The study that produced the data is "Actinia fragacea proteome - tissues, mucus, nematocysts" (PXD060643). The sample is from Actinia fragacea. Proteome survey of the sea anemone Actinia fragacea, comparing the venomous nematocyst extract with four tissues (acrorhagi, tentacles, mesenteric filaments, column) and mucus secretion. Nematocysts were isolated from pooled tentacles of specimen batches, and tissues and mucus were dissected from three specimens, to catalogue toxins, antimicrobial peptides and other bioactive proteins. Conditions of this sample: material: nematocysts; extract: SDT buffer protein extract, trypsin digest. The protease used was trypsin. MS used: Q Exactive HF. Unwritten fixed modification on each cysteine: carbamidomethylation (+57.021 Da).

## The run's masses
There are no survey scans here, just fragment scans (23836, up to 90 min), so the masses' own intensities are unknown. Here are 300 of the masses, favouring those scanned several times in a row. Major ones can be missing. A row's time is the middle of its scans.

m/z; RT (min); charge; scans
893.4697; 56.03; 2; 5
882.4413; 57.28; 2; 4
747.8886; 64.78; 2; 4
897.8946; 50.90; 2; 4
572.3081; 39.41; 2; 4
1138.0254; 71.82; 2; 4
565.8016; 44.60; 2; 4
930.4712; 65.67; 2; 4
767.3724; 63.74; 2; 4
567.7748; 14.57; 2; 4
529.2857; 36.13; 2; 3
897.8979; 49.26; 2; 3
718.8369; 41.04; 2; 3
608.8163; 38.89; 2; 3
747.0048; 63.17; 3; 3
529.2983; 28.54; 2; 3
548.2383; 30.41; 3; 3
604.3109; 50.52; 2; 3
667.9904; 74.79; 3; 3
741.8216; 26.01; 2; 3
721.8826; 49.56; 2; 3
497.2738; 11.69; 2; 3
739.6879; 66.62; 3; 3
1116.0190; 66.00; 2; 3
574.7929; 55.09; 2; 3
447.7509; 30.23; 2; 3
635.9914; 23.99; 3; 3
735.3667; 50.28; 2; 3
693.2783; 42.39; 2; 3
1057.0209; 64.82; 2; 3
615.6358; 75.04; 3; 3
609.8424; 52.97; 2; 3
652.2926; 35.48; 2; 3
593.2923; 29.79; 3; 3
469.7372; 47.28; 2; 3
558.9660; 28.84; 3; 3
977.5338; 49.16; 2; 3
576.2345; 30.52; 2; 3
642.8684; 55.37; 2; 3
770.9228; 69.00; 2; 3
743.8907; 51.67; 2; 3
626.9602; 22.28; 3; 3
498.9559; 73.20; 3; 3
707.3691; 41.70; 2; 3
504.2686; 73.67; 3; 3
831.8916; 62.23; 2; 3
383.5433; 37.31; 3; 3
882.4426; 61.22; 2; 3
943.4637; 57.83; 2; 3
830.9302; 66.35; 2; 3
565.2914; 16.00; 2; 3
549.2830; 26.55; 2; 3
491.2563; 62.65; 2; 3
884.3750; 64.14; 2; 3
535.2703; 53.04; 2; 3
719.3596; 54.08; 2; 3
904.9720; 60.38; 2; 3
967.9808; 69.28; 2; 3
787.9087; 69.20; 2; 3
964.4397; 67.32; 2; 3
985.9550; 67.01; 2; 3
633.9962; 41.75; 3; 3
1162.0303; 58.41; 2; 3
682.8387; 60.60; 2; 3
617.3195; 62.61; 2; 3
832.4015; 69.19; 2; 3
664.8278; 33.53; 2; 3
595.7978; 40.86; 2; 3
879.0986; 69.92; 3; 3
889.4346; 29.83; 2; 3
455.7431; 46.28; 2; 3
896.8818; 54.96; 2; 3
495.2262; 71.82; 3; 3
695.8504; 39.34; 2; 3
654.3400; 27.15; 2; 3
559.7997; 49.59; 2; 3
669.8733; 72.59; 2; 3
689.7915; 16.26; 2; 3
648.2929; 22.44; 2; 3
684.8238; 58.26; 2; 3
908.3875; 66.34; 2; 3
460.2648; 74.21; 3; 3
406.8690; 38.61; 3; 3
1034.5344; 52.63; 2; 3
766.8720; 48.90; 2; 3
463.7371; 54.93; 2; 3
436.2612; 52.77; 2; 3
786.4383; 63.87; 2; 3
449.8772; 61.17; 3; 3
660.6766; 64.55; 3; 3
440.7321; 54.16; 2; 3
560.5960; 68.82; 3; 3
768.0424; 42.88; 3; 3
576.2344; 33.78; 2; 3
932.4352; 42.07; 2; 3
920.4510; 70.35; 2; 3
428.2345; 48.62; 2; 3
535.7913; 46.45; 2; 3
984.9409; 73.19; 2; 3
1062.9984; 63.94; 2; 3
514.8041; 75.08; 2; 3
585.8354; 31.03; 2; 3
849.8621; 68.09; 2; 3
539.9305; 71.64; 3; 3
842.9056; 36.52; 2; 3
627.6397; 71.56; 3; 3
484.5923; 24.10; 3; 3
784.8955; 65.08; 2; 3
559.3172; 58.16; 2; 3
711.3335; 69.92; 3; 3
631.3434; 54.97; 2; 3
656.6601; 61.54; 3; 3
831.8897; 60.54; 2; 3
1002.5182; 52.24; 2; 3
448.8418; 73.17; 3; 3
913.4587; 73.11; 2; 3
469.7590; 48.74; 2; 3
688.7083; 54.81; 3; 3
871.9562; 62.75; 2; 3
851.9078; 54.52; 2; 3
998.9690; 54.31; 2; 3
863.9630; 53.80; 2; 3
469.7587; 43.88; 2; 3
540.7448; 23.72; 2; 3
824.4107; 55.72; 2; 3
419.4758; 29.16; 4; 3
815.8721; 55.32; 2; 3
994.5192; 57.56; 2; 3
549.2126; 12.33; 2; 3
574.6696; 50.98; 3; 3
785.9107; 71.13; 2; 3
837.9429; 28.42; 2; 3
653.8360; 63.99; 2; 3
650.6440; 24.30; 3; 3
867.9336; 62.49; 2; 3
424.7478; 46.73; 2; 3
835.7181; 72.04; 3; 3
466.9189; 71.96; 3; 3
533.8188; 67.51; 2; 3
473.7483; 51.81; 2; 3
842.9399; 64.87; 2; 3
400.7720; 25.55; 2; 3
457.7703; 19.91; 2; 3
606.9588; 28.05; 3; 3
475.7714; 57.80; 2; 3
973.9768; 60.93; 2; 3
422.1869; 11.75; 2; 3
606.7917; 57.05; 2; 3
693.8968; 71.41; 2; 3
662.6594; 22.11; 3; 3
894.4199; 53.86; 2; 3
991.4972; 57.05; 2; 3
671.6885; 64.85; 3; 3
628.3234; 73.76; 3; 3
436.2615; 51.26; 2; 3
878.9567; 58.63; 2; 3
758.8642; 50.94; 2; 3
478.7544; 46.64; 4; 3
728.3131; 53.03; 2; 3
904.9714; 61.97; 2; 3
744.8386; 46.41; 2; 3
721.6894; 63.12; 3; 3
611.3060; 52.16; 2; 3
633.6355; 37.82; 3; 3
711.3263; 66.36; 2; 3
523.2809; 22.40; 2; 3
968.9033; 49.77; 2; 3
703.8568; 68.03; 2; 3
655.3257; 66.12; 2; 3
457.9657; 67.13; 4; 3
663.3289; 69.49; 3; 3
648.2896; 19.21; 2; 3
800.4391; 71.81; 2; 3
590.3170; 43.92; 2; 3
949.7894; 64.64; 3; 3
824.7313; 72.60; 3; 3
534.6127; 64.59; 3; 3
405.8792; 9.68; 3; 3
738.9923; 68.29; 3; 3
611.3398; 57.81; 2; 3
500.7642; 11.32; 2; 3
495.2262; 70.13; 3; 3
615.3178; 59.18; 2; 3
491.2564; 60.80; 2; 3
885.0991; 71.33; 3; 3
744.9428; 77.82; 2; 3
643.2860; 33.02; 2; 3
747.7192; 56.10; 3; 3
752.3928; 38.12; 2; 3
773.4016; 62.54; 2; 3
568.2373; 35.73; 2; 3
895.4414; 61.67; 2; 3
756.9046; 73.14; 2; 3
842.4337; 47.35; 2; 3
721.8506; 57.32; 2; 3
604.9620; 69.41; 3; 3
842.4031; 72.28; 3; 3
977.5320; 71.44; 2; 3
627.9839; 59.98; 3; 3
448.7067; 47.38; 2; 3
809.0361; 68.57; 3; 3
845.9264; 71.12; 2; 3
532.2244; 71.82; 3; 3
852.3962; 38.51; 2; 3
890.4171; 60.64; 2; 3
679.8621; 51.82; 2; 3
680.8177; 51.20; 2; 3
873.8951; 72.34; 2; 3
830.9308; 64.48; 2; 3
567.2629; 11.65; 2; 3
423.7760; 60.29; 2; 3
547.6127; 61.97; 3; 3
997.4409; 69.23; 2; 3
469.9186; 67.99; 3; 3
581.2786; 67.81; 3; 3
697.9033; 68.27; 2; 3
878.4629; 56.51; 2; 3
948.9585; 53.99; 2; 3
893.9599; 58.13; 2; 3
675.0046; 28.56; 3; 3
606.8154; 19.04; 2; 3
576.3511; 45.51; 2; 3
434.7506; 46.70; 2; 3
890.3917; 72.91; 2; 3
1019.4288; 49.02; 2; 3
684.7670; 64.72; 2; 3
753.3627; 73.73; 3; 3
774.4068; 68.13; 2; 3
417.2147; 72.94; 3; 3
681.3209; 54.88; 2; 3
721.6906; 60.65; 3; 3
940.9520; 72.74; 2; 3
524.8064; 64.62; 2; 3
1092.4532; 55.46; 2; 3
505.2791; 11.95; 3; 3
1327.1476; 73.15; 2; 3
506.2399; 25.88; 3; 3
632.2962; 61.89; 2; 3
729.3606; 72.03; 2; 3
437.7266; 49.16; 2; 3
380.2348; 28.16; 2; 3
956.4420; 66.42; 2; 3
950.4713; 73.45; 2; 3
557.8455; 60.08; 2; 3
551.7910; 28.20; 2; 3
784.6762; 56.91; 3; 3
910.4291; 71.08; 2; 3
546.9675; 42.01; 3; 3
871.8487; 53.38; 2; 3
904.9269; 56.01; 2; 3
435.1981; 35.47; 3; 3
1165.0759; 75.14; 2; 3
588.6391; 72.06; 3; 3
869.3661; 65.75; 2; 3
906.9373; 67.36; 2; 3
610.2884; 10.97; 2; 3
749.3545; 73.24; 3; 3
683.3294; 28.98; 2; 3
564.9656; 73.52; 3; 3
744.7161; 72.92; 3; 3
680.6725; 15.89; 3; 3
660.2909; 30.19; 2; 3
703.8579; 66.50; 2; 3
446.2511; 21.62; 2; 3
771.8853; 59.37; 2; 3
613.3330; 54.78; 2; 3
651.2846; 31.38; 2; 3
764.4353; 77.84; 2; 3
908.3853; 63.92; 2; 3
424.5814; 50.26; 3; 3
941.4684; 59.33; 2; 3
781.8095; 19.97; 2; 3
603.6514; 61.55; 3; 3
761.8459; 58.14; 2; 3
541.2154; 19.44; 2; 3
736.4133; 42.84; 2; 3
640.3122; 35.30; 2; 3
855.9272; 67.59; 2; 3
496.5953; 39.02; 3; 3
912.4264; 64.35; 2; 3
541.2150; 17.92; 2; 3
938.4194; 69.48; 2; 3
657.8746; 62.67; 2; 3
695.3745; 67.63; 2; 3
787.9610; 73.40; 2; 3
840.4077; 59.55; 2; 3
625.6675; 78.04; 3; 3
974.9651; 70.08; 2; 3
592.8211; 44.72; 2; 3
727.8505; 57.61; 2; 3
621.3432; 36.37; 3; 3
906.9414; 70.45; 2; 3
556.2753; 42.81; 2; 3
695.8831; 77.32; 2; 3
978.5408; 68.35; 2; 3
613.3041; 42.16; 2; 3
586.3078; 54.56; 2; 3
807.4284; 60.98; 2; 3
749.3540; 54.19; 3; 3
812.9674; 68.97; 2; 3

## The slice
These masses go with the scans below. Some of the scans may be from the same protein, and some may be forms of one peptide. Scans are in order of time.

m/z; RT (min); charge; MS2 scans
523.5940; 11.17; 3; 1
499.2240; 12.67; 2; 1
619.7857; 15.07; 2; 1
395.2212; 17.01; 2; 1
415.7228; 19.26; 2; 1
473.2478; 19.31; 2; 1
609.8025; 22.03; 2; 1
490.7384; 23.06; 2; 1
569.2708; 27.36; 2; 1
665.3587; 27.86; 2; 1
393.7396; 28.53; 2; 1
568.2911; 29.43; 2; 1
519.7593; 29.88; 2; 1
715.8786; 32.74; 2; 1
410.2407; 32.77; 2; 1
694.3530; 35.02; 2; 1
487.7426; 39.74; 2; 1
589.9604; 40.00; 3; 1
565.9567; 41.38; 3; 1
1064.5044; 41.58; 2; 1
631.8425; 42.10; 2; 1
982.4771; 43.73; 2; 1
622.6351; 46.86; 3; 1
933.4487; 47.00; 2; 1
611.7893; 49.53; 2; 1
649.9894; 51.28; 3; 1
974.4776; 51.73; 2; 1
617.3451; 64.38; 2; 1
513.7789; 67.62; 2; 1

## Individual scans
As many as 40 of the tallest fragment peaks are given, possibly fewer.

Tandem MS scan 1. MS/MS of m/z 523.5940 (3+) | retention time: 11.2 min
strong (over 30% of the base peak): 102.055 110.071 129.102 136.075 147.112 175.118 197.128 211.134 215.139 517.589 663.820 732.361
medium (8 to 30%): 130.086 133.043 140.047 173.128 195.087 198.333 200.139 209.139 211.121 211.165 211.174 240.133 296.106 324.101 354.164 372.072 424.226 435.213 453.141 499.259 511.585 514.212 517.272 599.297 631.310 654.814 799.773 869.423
Proposed sequence: ELEAEKHTNEVNR
Certainty: firm, 99%
From: GRIP and coiled-coil domain-containing protein 2-like (LOC116301995, A0A6P8IJG5, Actinia tenebrosa)
Labelled peaks: 102.055 is a(1)+, 110.071 is H immonium, 175.118 is y(1)+, 215.139 is a(2)+, 354.164 is b(3)-H2O+, 435.213 is y(7)++, 499.259 is y(8)++, 517.272 is y(4)+, 517.589 is precursor-H2O+++, 599.297 is y(10)++, 631.310 is y(5)+, 654.814 is y(11)-H2O++, 663.820 is y(11)++, 732.361 is y(6)+, 869.423 is y(7)+

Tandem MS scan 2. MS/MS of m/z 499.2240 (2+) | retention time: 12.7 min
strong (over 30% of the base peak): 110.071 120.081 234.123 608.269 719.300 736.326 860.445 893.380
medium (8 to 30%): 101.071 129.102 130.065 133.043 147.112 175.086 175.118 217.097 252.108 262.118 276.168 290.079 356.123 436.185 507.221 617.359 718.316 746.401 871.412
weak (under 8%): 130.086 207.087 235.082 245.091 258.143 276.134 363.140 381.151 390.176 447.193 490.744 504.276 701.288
Proposed sequence: NFQTACEK
Certainty: firm, 99%
From: GRIP and coiled-coil domain-containing protein 2-like (LOC116301995, A0A6P8IJG5, Actinia tenebrosa)
Labelled peaks: 101.071 is Q immonium, 120.081 is F immonium, 129.102 is y(1)-H2O+, 130.086 is y(1)-NH3+, 133.043 is C(cam) immonium, 147.112 is y(1)+, 234.123 is a(2)+, 245.091 is b(2)-NH3+, 258.143 is y(2)-H2O+, 262.118 is b(2)+, 276.134 is internal FQ, 290.079 is internal CE, 390.176 is b(3)+, 436.185 is y(3)+, 507.221 is y(4)+, 608.269 is y(5)+, 718.316 is y(6)-H2O+, 719.300 is y(6)-NH3+, 736.326 is y(6)+
Likely also present: HNELVETR [z=2] - 175.118 is y(1)+, 252.108 is b(2)+, 276.168 is y(2)+, 381.151 is b(3)+, 504.276 is y(4)+, 617.359 is y(5)+, 746.401 is y(6)+, 860.445 is y(7)+

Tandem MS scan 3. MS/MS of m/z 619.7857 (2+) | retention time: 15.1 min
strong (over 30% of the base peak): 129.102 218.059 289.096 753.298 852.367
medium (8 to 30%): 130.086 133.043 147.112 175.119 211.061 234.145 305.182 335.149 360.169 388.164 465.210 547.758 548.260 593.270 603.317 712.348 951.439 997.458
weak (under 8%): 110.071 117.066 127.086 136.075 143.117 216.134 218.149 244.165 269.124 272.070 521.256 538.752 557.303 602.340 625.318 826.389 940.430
Proposed sequence: SGPGNNSYEVSK
Certainty: firm, 99%
From: GRIP and coiled-coil domain-containing protein 2-like (LOC116301995, A0A6P8IJG5, Actinia tenebrosa)
Labelled peaks: 117.066 is a(2)+, 129.102 is y(1)-H2O+, 130.086 is y(1)-NH3+, 136.075 is Y immonium, 147.112 is y(1)+, 216.134 is y(2)-H2O+, 234.145 is y(2)+, 269.124 is internal PGN, 538.752 is y(10)-H2O++, 547.758 is y(10)++, 548.260 is y(10)++ M+1, 625.318 is y(5)+, 712.348 is y(6)+, 826.389 is y(7)+, 940.430 is y(8)+, 997.458 is y(9)+

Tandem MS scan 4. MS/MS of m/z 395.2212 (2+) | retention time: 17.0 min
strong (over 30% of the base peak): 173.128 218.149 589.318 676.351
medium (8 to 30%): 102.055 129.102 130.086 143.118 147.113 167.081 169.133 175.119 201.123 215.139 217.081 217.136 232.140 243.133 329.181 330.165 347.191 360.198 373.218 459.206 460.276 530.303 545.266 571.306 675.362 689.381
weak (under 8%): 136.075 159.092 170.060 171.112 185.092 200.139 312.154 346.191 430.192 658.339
Proposed sequence: LSELEAK
Certainty: good, 95%
From: GRIP and coiled-coil domain-containing protein 2-like (LOC116301995, A0A6P8IJG5, Actinia tenebrosa)
Labelled peaks: 102.055 is E immonium, 129.102 is y(1)-H2O+, 130.086 is y(1)-NH3+, 147.113 is y(1)+, 173.128 is a(2)+, 200.139 is y(2)-H2O+, 201.123 is b(2)+, 215.139 is internal EL-CO, 217.081 is internal SE, 218.149 is y(2)+, 243.133 is internal EL, 312.154 is b(3)-H2O+, 329.181 is y(3)-H2O+, 330.165 is b(3)+, 347.191 is y(3)+, 459.206 is internal SELE, 460.276 is y(4)+, 571.306 is y(5)-H2O+, 589.318 is y(5)+, 658.339 is y(6)-H2O+, 676.351 is y(6)+

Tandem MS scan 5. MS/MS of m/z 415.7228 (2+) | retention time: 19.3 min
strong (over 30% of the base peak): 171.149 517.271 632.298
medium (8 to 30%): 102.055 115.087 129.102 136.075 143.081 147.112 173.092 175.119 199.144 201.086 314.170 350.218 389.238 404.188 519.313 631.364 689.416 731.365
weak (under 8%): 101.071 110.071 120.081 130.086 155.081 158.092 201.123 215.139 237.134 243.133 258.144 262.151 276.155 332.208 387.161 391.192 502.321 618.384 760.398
Proposed sequence: VVDIGGDR
Certainty: firm, 99%
From: GRIP and coiled-coil domain-containing protein 2-like (LOC116301995, A0A6P8IJG5, Actinia tenebrosa)
Labelled peaks: 158.092 is y(1)-NH3+, 171.149 is a(2)+, 175.119 is y(1)+, 199.144 is b(2)+, 314.170 is b(3)+, 387.161 is y(4)-NH3+, 404.188 is y(4)+, 517.271 is y(5)+, 632.298 is y(6)+, 731.365 is y(7)+

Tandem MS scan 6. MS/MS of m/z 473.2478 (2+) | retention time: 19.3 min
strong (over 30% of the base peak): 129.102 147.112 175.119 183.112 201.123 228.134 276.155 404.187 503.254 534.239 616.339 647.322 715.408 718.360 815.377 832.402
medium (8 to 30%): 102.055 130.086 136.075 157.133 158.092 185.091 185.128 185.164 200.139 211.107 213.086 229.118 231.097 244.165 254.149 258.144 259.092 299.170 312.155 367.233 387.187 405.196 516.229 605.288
Proposed sequence: INALEEEK
Certainty: firm, 99%
From: GRIP and coiled-coil domain-containing protein 2-like (LOC116301995, A0A6P8IJG5, Actinia tenebrosa)
Labelled peaks: 102.055 is E immonium, 129.102 is y(1)-H2O+, 130.086 is y(1)-NH3+, 147.112 is y(1)+, 157.133 is internal AL-CO, 185.128 is internal AL, 200.139 is a(2)+, 211.107 is b(2)-NH3+, 228.134 is b(2)+, 231.097 is internal EE-CO, 258.144 is y(2)-H2O+, 259.092 is internal EE, 276.155 is y(2)+, 299.170 is b(3)+, 387.187 is y(3)-H2O+, 405.196 is y(3)+, 516.229 is y(4)-H2O+, 534.239 is y(4)+, 647.322 is y(5)+, 718.360 is y(6)+, 815.377 is y(7)-NH3+, 832.402 is y(7)+

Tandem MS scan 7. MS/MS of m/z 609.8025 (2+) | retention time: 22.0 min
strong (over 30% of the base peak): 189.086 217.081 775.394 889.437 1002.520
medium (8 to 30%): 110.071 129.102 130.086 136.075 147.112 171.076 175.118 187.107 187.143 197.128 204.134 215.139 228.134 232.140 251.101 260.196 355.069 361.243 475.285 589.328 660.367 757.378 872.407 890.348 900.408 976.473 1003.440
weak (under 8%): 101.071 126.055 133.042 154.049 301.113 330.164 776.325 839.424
Proposed sequence: SELNDANNTLK
Certainty: firm, 99%
From: GRIP and coiled-coil domain-containing protein 2-like (LOC116301995, A0A6P8IJG5, Actinia tenebrosa)
Labelled peaks: 129.102 is y(1)-H2O+, 130.086 is y(1)-NH3+, 147.112 is y(1)+, 187.143 is internal TL-CO, 189.086 is a(2)+, 197.128 is internal TL-H2O, 215.139 is internal TL, 217.081 is b(2)+, 228.134 is internal LN, 260.196 is y(2)+, 301.113 is internal NDA, 330.164 is b(3)+, 361.243 is y(3)+, 475.285 is y(4)+, 589.328 is y(5)+, 660.367 is y(6)+, 757.378 is y(7)-H2O+, 775.394 is y(7)+, 872.407 is y(8)-NH3+, 889.437 is y(8)+, 1002.520 is y(9)+

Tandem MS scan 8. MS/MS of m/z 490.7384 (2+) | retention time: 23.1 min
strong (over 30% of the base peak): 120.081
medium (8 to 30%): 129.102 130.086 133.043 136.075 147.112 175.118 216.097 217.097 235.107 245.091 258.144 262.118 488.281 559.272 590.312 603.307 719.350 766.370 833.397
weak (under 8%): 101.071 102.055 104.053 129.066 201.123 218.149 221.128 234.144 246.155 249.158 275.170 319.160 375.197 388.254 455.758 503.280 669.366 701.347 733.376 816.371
Proposed sequence: FNESDLQK
Certainty: firm, 99%
From: GRIP and coiled-coil domain-containing protein 2-like (LOC116301995, A0A6P8IJG5, Actinia tenebrosa)
Labelled peaks: 101.071 is Q immonium, 102.055 is E immonium, 120.081 is F immonium, 129.102 is y(1)-H2O+, 130.086 is y(1)-NH3+, 147.112 is y(1)+, 245.091 is b(2)-NH3+, 258.144 is y(2)-NH3+, 262.118 is b(2)+, 275.170 is y(2)+, 388.254 is y(3)+, 503.280 is y(4)+, 590.312 is y(5)+, 701.347 is y(6)-H2O+, 719.350 is y(6)+, 816.371 is y(7)-NH3+, 833.397 is y(7)+

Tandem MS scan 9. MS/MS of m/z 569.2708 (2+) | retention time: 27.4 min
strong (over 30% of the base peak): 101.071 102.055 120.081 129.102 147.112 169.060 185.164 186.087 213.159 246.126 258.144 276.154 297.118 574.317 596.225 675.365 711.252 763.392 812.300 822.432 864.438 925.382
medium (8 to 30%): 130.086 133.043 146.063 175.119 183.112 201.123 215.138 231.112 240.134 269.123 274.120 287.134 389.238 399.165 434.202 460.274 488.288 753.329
Proposed sequence: unidentified

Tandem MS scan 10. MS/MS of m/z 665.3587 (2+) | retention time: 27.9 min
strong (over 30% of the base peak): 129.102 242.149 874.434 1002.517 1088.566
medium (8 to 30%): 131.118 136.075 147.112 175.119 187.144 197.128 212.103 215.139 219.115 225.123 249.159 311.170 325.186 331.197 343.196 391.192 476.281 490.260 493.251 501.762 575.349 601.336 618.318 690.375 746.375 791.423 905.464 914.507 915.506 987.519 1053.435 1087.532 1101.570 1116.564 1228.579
Proposed sequence: IQTLQQQVSER
Certainty: firm, 99%
From: GRIP and coiled-coil domain-containing protein 2-like (LOC116301995, A0A6P8IJG5, Actinia tenebrosa)
Labelled peaks: 175.119 is y(1)+, 187.144 is internal TL-CO, 197.128 is internal TL-H2O, 215.139 is internal TL, 225.123 is b(2)-NH3+, 242.149 is b(2)+, 325.186 is b(3)-H2O+, 343.196 is b(3)+, 391.192 is y(3)+, 490.260 is y(4)+, 618.318 is y(5)+, 746.375 is y(6)+, 874.434 is y(7)+, 987.519 is y(8)+, 1088.566 is y(9)+

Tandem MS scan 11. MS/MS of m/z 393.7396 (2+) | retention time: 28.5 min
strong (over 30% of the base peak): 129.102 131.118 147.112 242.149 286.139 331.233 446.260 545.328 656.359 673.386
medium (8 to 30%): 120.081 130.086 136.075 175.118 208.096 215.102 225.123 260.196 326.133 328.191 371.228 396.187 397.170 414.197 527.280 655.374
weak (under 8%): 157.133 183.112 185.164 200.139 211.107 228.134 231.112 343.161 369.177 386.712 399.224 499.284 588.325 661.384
Proposed sequence: IQVDALK
Certainty: firm, 99%
From: GRIP and coiled-coil domain-containing protein 2-like (LOC116301995, A0A6P8IJG5, Actinia tenebrosa)
Labelled peaks: 129.102 is y(1)-H2O+, 130.086 is y(1)-NH3+, 147.112 is y(1)+, 200.139 is internal QV-CO, 215.102 is internal VD, 225.123 is b(2)-NH3+, 228.134 is internal QV, 242.149 is b(2)+, 260.196 is y(2)+, 286.139 is internal VDA, 328.191 is y(6)-H2O++, 331.233 is y(3)+, 343.161 is internal QVD, 399.224 is internal VDAL, 414.197 is internal QVDA, 446.260 is y(4)+, 499.284 is a(5)+, 527.280 is b(5)+, 545.328 is y(5)+, 655.374 is y(6)-H2O+, 656.359 is y(6)-NH3+, 673.386 is y(6)+

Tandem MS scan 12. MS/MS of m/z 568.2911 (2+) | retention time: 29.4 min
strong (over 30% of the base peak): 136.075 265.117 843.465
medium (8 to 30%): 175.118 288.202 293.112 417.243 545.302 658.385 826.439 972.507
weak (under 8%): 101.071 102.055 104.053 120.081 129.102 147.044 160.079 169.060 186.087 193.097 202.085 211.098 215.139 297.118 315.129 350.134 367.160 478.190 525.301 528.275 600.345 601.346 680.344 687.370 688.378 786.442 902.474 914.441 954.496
Proposed sequence: YEGQIQELR
Certainty: firm, 99%
From: GRIP and coiled-coil domain-containing protein 2-like (LOC116301995, A0A6P8IJG5, Actinia tenebrosa)
Labelled peaks: 101.071 is Q immonium, 102.055 is E immonium, 136.075 is Y immonium, 175.118 is y(1)+, 186.087 is internal GQ, 265.117 is a(2)+, 288.202 is y(2)+, 293.112 is b(2)+, 297.118 is internal EGQ-H2O, 315.129 is internal EGQ, 350.134 is b(3)+, 417.243 is y(3)+, 478.190 is b(4)+, 528.275 is y(4)-NH3+, 545.302 is y(4)+, 658.385 is y(5)+, 786.442 is y(6)+, 826.439 is y(7)-NH3+, 843.465 is y(7)+, 954.496 is y(8)-H2O+, 972.507 is y(8)+

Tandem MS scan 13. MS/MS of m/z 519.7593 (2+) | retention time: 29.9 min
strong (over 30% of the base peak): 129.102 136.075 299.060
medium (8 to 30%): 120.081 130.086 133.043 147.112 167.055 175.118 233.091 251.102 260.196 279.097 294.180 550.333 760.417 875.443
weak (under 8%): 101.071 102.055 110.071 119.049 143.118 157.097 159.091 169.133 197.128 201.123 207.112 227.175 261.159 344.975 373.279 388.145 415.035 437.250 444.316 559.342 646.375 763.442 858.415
Proposed sequence: YDNSDALLK
Certainty: firm, 99%
From: GRIP and coiled-coil domain-containing protein 2-like (LOC116301995, A0A6P8IJG5, Actinia tenebrosa)
Labelled peaks: 129.102 is y(1)-H2O+, 130.086 is y(1)-NH3+, 136.075 is Y immonium, 147.112 is y(1)+, 227.175 is internal LL, 251.102 is a(2)+, 260.196 is y(2)+, 279.097 is b(2)+, 373.279 is y(3)+, 388.145 is internal NSDA, 444.316 is y(4)+, 559.342 is y(5)+, 646.375 is y(6)+, 760.417 is y(7)+, 858.415 is y(8)-NH3+, 875.443 is y(8)+

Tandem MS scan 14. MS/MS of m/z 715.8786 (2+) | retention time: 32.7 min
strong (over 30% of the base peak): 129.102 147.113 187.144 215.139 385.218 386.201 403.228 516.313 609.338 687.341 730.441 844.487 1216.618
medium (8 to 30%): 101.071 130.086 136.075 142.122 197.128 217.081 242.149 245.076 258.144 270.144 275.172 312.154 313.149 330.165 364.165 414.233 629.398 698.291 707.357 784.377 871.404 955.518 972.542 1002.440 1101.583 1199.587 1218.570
Proposed sequence: LTDEQNTLLQQK
Certainty: firm, 99%
From: GRIP and coiled-coil domain-containing protein 2-like (LOC116301995, A0A6P8IJG5, Actinia tenebrosa)
Labelled peaks: 101.071 is Q immonium, 129.102 is y(1)-H2O+, 130.086 is y(1)-NH3+, 147.113 is y(1)+, 187.144 is a(2)+, 197.128 is b(2)-H2O+, 215.139 is b(2)+, 217.081 is internal TD, 242.149 is internal LQ, 245.076 is internal DE, 258.144 is y(2)-NH3+, 275.172 is y(2)+, 312.154 is b(3)-H2O+, 330.165 is b(3)+, 385.218 is y(3)-H2O+, 386.201 is y(3)-NH3+, 403.228 is y(3)+, 414.233 is y(7)-NH3++, 516.313 is y(4)+, 629.398 is y(5)+, 707.357 is precursor-NH3++, 730.441 is y(6)+, 844.487 is y(7)+, 955.518 is y(8)-NH3+, 972.542 is y(8)+, 1101.583 is y(9)+, 1199.587 is y(10)-NH3+, 1216.618 is y(10)+

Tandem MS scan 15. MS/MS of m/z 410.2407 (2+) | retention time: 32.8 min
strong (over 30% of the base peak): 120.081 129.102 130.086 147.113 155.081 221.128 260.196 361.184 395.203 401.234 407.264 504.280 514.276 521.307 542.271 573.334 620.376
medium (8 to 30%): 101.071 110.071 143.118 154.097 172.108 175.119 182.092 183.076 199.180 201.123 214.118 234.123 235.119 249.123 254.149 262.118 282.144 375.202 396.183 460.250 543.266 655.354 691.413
Proposed sequence: QAVNFLK
Certainty: firm, 99%
From: GRIP and coiled-coil domain-containing protein 2-like (LOC116301995, A0A6P8IJG5, Actinia tenebrosa)
Labelled peaks: 101.071 is a(1)+, 120.081 is F immonium, 129.102 is y(1)-H2O+, 130.086 is y(1)-NH3+, 147.113 is y(1)+, 172.108 is a(2)+, 182.092 is b(2)-H2O+, 183.076 is b(2)-NH3+, 214.118 is internal VN, 234.123 is internal NF-CO, 260.196 is y(2)+, 262.118 is internal NF, 282.144 is b(3)-NH3+, 361.184 is internal VNF, 375.202 is internal NFL, 395.203 is b(4)-H2O+, 396.183 is b(4)-NH3+, 401.234 is precursor-H2O++, 407.264 is y(3)+, 504.280 is y(4)-NH3+, 521.307 is y(4)+, 542.271 is b(5)-H2O+, 620.376 is y(5)+, 655.354 is b(6)-H2O+, 691.413 is y(6)+

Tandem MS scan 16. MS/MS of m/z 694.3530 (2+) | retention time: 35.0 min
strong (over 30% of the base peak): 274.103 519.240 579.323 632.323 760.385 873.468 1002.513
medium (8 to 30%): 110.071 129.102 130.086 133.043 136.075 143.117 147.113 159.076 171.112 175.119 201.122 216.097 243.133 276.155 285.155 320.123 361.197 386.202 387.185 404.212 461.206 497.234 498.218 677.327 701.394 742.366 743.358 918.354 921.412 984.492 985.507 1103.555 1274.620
Proposed sequence: LGNTELQLDQEK
Certainty: good, 90%
From: GRIP and coiled-coil domain-containing protein 2-like (LOC116301995, A0A6P8IJG5, Actinia tenebrosa)
Labelled peaks: 129.102 is y(1)-H2O+, 130.086 is y(1)-NH3+, 143.117 is a(2)+, 147.113 is y(1)+, 171.112 is b(2)+, 216.097 is internal NT, 243.133 is internal EL, 276.155 is y(2)+, 285.155 is b(3)+, 386.202 is b(4)+, 387.185 is y(3)-NH3+, 404.212 is y(3)+, 497.234 is b(5)-H2O+, 498.218 is b(5)-NH3+, 519.240 is y(4)+, 632.323 is y(5)+, 742.366 is y(6)-H2O+, 743.358 is y(6)-NH3+, 760.385 is y(6)+, 873.468 is y(7)+, 984.492 is b(9)+, 1002.513 is y(8)+, 1103.555 is y(9)+, 1274.620 is y(11)+

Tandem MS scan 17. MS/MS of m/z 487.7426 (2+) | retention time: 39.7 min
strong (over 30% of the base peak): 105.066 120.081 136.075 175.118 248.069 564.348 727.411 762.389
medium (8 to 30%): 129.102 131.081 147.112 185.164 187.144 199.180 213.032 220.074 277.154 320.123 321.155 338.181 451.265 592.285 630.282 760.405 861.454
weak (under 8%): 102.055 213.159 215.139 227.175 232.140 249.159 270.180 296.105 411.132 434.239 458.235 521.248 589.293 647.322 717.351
Proposed sequence: SCYLLYR
Certainty: firm, 99%
From: Twinfilin (LOC116298198, A0A6P8I3L8, Actinia tenebrosa)
Labelled peaks: 136.075 is Y immonium, 175.118 is y(1)+, 199.180 is internal LL-CO, 220.074 is a(2)+, 227.175 is internal LL, 248.069 is b(2)+, 249.159 is internal YL-CO, 277.154 is internal YL, 321.155 is y(2)-NH3+, 338.181 is y(2)+, 411.132 is b(3)+, 434.239 is y(3)-NH3+, 451.265 is y(3)+, 564.348 is y(4)+, 727.411 is y(5)+

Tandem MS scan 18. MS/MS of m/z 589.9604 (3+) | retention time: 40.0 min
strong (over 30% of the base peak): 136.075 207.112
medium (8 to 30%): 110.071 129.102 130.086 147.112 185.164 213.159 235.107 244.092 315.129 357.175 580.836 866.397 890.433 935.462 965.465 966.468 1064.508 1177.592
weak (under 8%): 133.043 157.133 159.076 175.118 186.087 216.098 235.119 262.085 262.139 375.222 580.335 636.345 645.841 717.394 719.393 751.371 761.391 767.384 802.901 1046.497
Proposed sequence: YANELLETDKTDLDK
Certainty: firm, 99%
From: GRIP and coiled-coil domain-containing protein 2-like (LOC116301995, A0A6P8IJG5, Actinia tenebrosa)
Labelled peaks: 129.102 is y(1)-H2O+, 130.086 is y(1)-NH3+, 136.075 is Y immonium, 147.112 is y(1)+, 186.087 is internal AN, 207.112 is a(2)+, 216.098 is internal NE-CO, 235.107 is b(2)+, 244.092 is internal NE, 262.139 is y(2)+, 315.129 is internal ANE, 357.175 is internal NEL, 375.222 is y(3)+, 645.841 is y(11)++, 719.393 is y(6)+, 767.384 is y(13)++, 802.901 is y(14)++, 935.462 is y(8)+, 1046.497 is y(9)-H2O+, 1064.508 is y(9)+
Likely also present: VIVDDYGQIR [z=2] - 175.118 is y(1)+, 213.159 is b(2)+, 636.345 is y(5)+, 751.371 is y(6)+, 866.397 is y(7)+, 965.465 is y(8)+

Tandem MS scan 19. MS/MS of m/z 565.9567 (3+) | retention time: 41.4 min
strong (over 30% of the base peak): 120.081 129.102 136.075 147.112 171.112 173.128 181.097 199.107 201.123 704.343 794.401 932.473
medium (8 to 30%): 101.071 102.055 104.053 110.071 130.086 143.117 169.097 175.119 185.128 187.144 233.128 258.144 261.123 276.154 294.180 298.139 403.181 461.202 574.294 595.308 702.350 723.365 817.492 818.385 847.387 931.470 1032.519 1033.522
Proposed sequence: TVTVSGSGNVAQFATEK
Certainty: good, 90%
From: Glutamate dehydrogenase (LOC116301251, A0A6P8IH17, Actinia tenebrosa)
Labelled peaks: 101.071 is Q immonium, 102.055 is E immonium, 120.081 is F immonium, 129.102 is y(1)-H2O+, 130.086 is y(1)-NH3+, 147.112 is y(1)+, 173.128 is a(2)+, 201.123 is b(2)+, 258.144 is y(2)-H2O+, 276.154 is y(2)+, 595.308 is y(5)+, 723.365 is y(6)+, 794.401 is y(7)+

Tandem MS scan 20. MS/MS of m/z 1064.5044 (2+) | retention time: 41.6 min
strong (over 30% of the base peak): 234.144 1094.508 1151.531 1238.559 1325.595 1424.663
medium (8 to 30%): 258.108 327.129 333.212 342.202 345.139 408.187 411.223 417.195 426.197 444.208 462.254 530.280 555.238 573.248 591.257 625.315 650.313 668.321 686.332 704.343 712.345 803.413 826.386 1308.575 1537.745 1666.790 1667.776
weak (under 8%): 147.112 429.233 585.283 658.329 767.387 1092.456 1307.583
Relative to scan 3, this peptide measures about 889.44 Da heavier. Recurring here: scan 3's y(1)+, y(2)+, y(5)+, y(6)+ and y(7)+.
Proposed sequence: SSTSVELVSSGPGNNSYEVSK
Certainty: firm, 99%
From: GRIP and coiled-coil domain-containing protein 2-like (LOC116301995, A0A6P8IJG5, Actinia tenebrosa)
Labelled peaks: 147.112 is y(1)+, 234.144 is y(2)+, 258.108 is b(3)-H2O+, 333.212 is y(3)+, 342.202 is internal VEL, 345.139 is b(4)-H2O+, 417.195 is internal TSVE, 429.233 is internal SVEL, 444.208 is b(5)-H2O+, 462.254 is y(4)+, 573.248 is b(6)-H2O+, 591.257 is b(6)+, 625.315 is y(5)+, 686.332 is b(7)-H2O+, 704.343 is b(7)+, 712.345 is y(6)+, 803.413 is b(8)+, 826.386 is y(7)+, 1094.508 is y(10)+, 1151.531 is y(11)+, 1238.559 is y(12)+, 1307.583 is y(13)-H2O+, 1308.575 is y(13)-NH3+, 1325.595 is y(13)+, 1424.663 is y(14)+, 1537.745 is y(15)+, 1666.790 is y(16)+

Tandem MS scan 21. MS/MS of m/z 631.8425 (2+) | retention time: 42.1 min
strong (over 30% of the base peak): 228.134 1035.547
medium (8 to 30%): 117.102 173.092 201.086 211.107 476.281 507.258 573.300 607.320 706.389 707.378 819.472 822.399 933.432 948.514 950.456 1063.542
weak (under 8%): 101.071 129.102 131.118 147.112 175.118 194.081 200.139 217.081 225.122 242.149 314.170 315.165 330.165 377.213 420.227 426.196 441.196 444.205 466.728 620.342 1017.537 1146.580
Proposed sequence: VQSELVMVTTR
Certainty: firm, 99%
From: GRIP and coiled-coil domain-containing protein 2-like (LOC116301995, A0A6P8IJG5, Actinia tenebrosa)
Labelled peaks: 101.071 is Q immonium, 175.118 is y(1)+, 200.139 is a(2)+, 211.107 is b(2)-NH3+, 217.081 is internal SE, 228.134 is b(2)+, 315.165 is b(3)+, 330.165 is internal SEL, 377.213 is y(3)+, 426.196 is b(4)-H2O+, 444.205 is b(4)+, 476.281 is y(4)+, 573.300 is y(10)-H2O++, 607.320 is y(5)+, 706.389 is y(6)+, 819.472 is y(7)+, 948.514 is y(8)+, 1017.537 is y(9)-H2O+, 1035.547 is y(9)+, 1146.580 is y(10)-NH3+

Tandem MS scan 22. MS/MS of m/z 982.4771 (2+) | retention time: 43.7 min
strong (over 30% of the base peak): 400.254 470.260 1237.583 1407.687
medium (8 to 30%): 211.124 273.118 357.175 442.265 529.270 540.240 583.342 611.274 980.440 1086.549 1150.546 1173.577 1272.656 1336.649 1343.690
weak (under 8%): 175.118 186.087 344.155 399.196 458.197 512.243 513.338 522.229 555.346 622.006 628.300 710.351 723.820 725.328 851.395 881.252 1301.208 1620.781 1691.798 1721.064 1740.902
Proposed sequence: ASNAGGVAVSGLEM[Oxidation]SQNSLR
Certainty: firm, 99%
From: Glutamate dehydrogenase (LOC116301251, A0A6P8IH17, Actinia tenebrosa)
Labelled peaks: 175.118 is y(1)+, 186.087 is internal AGG, 273.118 is b(3)+, 344.155 is b(4)+, 458.197 is b(6)+, 540.240 is b(7)-NH3+, 611.274 is b(8)-NH3+, 628.300 is b(8)+, 710.351 is b(9)-NH3+, 851.395 is y(7)+, 980.440 is y(8)+, 1086.549 is y(10)-CH4SO+, 1150.546 is y(10)+, 1173.577 is y(11)-CH4SO+, 1237.583 is y(11)+, 1272.656 is y(12)-CH4SO+, 1336.649 is y(12)+, 1343.690 is y(13)-CH4SO+, 1407.687 is y(13)+, 1620.781 is y(16)+

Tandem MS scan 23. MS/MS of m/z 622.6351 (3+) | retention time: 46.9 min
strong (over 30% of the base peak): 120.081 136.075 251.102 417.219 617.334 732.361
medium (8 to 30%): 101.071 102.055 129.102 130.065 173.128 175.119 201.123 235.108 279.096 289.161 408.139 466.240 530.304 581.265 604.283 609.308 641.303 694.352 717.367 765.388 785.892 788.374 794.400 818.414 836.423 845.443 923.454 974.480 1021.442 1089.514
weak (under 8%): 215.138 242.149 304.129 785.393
Proposed sequence: DYELQKDELDSLQNR
Certainty: firm, 99%
From: GRIP and coiled-coil domain-containing protein 2-like (LOC116301995, A0A6P8IJG5, Actinia tenebrosa)
Labelled peaks: 101.071 is Q immonium, 102.055 is E immonium, 136.075 is Y immonium, 173.128 is internal SL-CO, 175.119 is y(1)+, 201.123 is internal SL, 242.149 is internal LQ, 251.102 is a(2)+, 279.096 is b(2)+, 289.161 is y(2)+, 408.139 is b(3)+, 417.219 is y(3)+, 530.304 is y(4)+, 609.308 is y(10)++, 617.334 is y(5)+, 732.361 is y(6)+, 785.393 is y(13)-H2O++, 785.892 is y(13)-NH3++, 794.400 is y(13)++, 845.443 is y(7)+, 974.480 is y(8)+, 1021.442 is b(8)+, 1089.514 is y(9)+

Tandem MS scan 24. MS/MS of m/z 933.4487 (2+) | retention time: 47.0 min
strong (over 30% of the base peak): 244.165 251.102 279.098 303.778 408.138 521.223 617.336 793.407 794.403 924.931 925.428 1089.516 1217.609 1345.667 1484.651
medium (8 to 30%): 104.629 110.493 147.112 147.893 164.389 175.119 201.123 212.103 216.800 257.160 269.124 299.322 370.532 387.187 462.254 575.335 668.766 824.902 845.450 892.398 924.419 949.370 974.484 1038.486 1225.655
Same neutral mass as scan 23, in a different charge state and at about the same time. The peaks in common include that scan's b(2)+, b(3)+, y(1)+, y(5)+, y(7)+, y(8)+, y(9)+ and y(13)++.
Proposed sequence: DYELQKDELDSLQNR
Certainty: firm, 99%
From: GRIP and coiled-coil domain-containing protein 2-like (LOC116301995, A0A6P8IJG5, Actinia tenebrosa)
Labelled peaks: 175.119 is y(1)+, 201.123 is internal SL, 251.102 is a(2)+, 257.160 is internal QK, 279.098 is b(2)+, 408.138 is b(3)+, 521.223 is b(4)+, 617.336 is y(5)+, 794.403 is y(13)++, 845.450 is y(7)+, 892.398 is b(7)+, 924.931 is precursor-NH3++, 925.428 is precursor-NH3++ M+1, 974.484 is y(8)+, 1089.516 is y(9)+, 1217.609 is y(10)+, 1345.667 is y(11)+

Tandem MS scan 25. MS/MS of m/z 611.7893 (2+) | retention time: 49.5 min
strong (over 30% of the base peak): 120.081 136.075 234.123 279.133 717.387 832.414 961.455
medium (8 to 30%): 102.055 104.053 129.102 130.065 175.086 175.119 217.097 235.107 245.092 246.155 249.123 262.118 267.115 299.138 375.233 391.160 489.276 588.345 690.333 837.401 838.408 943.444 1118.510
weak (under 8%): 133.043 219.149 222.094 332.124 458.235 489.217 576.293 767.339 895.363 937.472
Proposed sequence: NFEDEVNSLR
Certainty: firm, 99%
From: GRIP and coiled-coil domain-containing protein 2-like (LOC116301995, A0A6P8IJG5, Actinia tenebrosa)
Labelled peaks: 102.055 is E immonium, 120.081 is F immonium, 175.119 is y(1)+, 234.123 is a(2)+, 245.092 is b(2)-NH3+, 262.118 is b(2)+, 375.233 is y(3)+, 391.160 is b(3)+, 489.276 is y(4)+, 588.345 is y(5)+, 717.387 is y(6)+, 832.414 is y(7)+, 943.444 is y(8)-H2O+, 961.455 is y(8)+

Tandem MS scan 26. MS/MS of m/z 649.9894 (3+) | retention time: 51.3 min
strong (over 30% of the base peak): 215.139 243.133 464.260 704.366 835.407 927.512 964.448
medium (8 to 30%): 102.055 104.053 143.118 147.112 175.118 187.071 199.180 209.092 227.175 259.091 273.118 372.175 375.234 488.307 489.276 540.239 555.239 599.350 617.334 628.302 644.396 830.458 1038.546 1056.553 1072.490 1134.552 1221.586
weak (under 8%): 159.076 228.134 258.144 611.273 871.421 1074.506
Against scan 22, this peptide measures about 15.99 Da lighter. Shared peaks include that scan's b(3)+, b(8)+ and y(1)+. Shifted by that mass: that scan's y(7)+ to 835.407, y(8)+ to 964.448, y(10)+ to 1134.552, y(11)+ to 1221.586.
Proposed sequence: ASNAGGVAVSGLEMSQNSLR
Certainty: firm, 99%
From: Glutamate dehydrogenase (LOC116301251, A0A6P8IH17, Actinia tenebrosa)
Labelled peaks: 102.055 is E immonium, 104.053 is M immonium, 159.076 is b(2)+, 175.118 is y(1)+, 228.134 is internal GVA, 258.144 is internal AVS, 273.118 is b(3)+, 375.234 is y(3)+, 489.276 is y(4)+, 540.239 is b(7)-NH3+, 611.273 is b(8)-NH3+, 617.334 is y(5)+, 628.302 is b(8)+, 704.366 is y(6)+, 835.407 is y(7)+, 871.421 is b(11)+, 964.448 is y(8)+, 1134.552 is y(10)+, 1221.586 is y(11)+
Likely also present: LEEPGEGVDLLK [z=2] - 147.112 is y(1)+, 243.133 is b(2)+, 372.175 is b(3)+, 488.307 is y(4)+, 644.396 is y(6)+, 830.458 is y(8)+, 927.512 is y(9)+, 1056.553 is y(10)+

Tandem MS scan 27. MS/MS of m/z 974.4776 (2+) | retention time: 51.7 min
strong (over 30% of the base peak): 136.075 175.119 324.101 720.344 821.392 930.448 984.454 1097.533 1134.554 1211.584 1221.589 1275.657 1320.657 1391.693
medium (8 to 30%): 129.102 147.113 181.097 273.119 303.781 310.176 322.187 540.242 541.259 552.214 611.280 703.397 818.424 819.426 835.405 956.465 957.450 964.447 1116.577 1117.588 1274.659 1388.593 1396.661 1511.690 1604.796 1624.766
The same neutral mass as scan 26, in a different charge state and at about the same time. The peaks in common include scan 26's b(3)+, y(1)+, y(7)+, y(8)+, y(10)+ and y(11)+.
Proposed sequence: ASNAGGVAVSGLEMSQNSLR
Certainty: good, 90%
From: Glutamate dehydrogenase (LOC116301251, A0A6P8IH17, Actinia tenebrosa)
Labelled peaks: 175.119 is y(1)+, 273.119 is b(3)+, 540.242 is b(7)-NH3+, 611.280 is b(8)-NH3+, 835.405 is y(7)+, 930.448 is y(19)-NH3++, 964.447 is y(8)+, 1134.554 is y(10)+, 1221.589 is y(11)+, 1320.657 is y(12)+, 1391.693 is y(13)+, 1604.796 is y(16)+

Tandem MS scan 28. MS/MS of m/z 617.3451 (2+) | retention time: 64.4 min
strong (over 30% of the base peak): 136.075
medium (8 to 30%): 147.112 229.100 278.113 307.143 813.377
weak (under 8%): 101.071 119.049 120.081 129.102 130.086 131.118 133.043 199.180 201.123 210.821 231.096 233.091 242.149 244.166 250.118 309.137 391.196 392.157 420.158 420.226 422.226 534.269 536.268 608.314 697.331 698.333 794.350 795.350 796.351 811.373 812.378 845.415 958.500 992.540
Proposed sequence: LQLNYDNLLK
Certainty: tentative, 60%
Also possible: other - tentative, 40%
From: GRIP and coiled-coil domain-containing protein 2-like (LOC116301995, A0A6P8IJG5, Actinia tenebrosa), if the peptide is right
Labelled peaks: 101.071 is Q immonium, 129.102 is y(1)-H2O+, 130.086 is y(1)-NH3+, 136.075 is Y immonium, 147.112 is y(1)+, 242.149 is b(2)+, 250.118 is internal NY-CO, 278.113 is internal NY, 391.196 is internal LNY, 992.540 is y(8)+

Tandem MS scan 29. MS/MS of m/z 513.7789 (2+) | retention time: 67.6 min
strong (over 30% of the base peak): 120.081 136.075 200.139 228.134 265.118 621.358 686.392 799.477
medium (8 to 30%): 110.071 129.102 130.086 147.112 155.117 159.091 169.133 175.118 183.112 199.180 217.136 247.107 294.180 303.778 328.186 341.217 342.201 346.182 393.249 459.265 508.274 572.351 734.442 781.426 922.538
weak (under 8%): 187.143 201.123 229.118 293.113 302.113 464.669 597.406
Proposed sequence: EYILDVFK
Certainty: firm, 99%
From: Tyrosine--tRNA ligase (LOC116287683, A0A6P8H3S1, Actinia tenebrosa)
Labelled peaks: 120.081 is F immonium, 129.102 is y(1)-H2O+, 130.086 is y(1)-NH3+, 136.075 is Y immonium, 147.112 is y(1)+, 265.118 is a(2)+, 293.113 is b(2)+, 294.180 is y(2)+, 328.186 is internal LDV, 342.201 is internal ILD, 393.249 is y(3)+, 508.274 is y(4)+, 621.358 is y(5)+, 734.442 is y(6)+
Likely also present: NIINILNGR [z=2] - 175.118 is y(1)+, 228.134 is b(2)+, 341.217 is b(3)+, 346.182 is y(3)+, 459.265 is y(4)+, 572.351 is y(5)+, 686.392 is y(6)+, 799.477 is y(7)+

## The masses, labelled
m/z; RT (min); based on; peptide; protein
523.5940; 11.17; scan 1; ELEAEKHTNEVNR; GRIP and coiled-coil domain-containing protein 2-like (A0A6P8IJG5)
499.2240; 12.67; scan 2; NFQTACEK; GRIP and coiled-coil domain-containing protein 2-like (A0A6P8IJG5)
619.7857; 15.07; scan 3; SGPGNNSYEVSK; GRIP and coiled-coil domain-containing protein 2-like (A0A6P8IJG5)
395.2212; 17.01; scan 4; LSELEAK; GRIP and coiled-coil domain-containing protein 2-like (A0A6P8IJG5)
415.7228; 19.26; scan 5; VVDIGGDR; GRIP and coiled-coil domain-containing protein 2-like (A0A6P8IJG5)
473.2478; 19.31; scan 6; INALEEEK; GRIP and coiled-coil domain-containing protein 2-like (A0A6P8IJG5)
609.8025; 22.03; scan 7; SELNDANNTLK; GRIP and coiled-coil domain-containing protein 2-like (A0A6P8IJG5)
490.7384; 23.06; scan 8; FNESDLQK; GRIP and coiled-coil domain-containing protein 2-like (A0A6P8IJG5)
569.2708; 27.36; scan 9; not assigned; -
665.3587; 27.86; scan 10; IQTLQQQVSER; GRIP and coiled-coil domain-containing protein 2-like (A0A6P8IJG5)
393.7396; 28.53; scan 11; IQVDALK; GRIP and coiled-coil domain-containing protein 2-like (A0A6P8IJG5)
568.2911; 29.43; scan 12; YEGQIQELR; GRIP and coiled-coil domain-containing protein 2-like (A0A6P8IJG5)
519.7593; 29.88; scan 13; YDNSDALLK; GRIP and coiled-coil domain-containing protein 2-like (A0A6P8IJG5)
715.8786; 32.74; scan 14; LTDEQNTLLQQK; GRIP and coiled-coil domain-containing protein 2-like (A0A6P8IJG5)
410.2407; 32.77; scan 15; QAVNFLK; GRIP and coiled-coil domain-containing protein 2-like (A0A6P8IJG5)
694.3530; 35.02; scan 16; LGNTELQLDQEK; GRIP and coiled-coil domain-containing protein 2-like (A0A6P8IJG5)
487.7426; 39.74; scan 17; SCYLLYR; Twinfilin (A0A6P8I3L8)
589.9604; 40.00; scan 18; YANELLETDKTDLDK; GRIP and coiled-coil domain-containing protein 2-like (A0A6P8IJG5)
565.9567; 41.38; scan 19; TVTVSGSGNVAQFATEK; Glutamate dehydrogenase (A0A6P8IH17)
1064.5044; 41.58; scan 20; SSTSVELVSSGPGNNSYEVSK; GRIP and coiled-coil domain-containing protein 2-like (A0A6P8IJG5)
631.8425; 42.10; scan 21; VQSELVMVTTR; GRIP and coiled-coil domain-containing protein 2-like (A0A6P8IJG5)
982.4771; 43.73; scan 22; ASNAGGVAVSGLEM[Oxidation]SQNSLR; Glutamate dehydrogenase (A0A6P8IH17)
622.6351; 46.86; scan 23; DYELQKDELDSLQNR; GRIP and coiled-coil domain-containing protein 2-like (A0A6P8IJG5)
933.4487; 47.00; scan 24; DYELQKDELDSLQNR; GRIP and coiled-coil domain-containing protein 2-like (A0A6P8IJG5)
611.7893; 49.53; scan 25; NFEDEVNSLR; GRIP and coiled-coil domain-containing protein 2-like (A0A6P8IJG5)
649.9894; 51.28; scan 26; ASNAGGVAVSGLEMSQNSLR; Glutamate dehydrogenase (A0A6P8IH17)
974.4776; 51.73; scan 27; ASNAGGVAVSGLEMSQNSLR; Glutamate dehydrogenase (A0A6P8IH17)
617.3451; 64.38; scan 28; LQLNYDNLLK (uncertain); GRIP and coiled-coil domain-containing protein 2-like (A0A6P8IJG5), if the peptide is right
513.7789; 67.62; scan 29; EYILDVFK; Tyrosine--tRNA ligase (A0A6P8H3S1)

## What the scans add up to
- Scans 1, 2, 3, 4, 5, 6, 7, 8, 10, 11, 12, 13, 14, 15, 16, 18, 20, 21, 23, 24 and 25: 20 peptides of GRIP and coiled-coil domain-containing protein 2-like (LOC116301995, A0A6P8IJG5, Actinia tenebrosa). These scans cover residues 198-208, 499-505, 515-526, 717-723, 1001-1010, 1012-1024, 1493-1519, 1666-1676, 1701-1721, 1757-1765, 1816-1823, 1842-1848, 2135-2149, 2306-2313, 2389-2396, 2501-2511, 2651-2659 and 2798-2805 of its 2836 residues. Scan 28 may belong here too.
- Scans 19, 22, 26 and 27: 2 peptides of Glutamate dehydrogenase (LOC116301251, A0A6P8IH17, Actinia tenebrosa). These scans cover residues 275-291 and 412-431 of its 490 residues.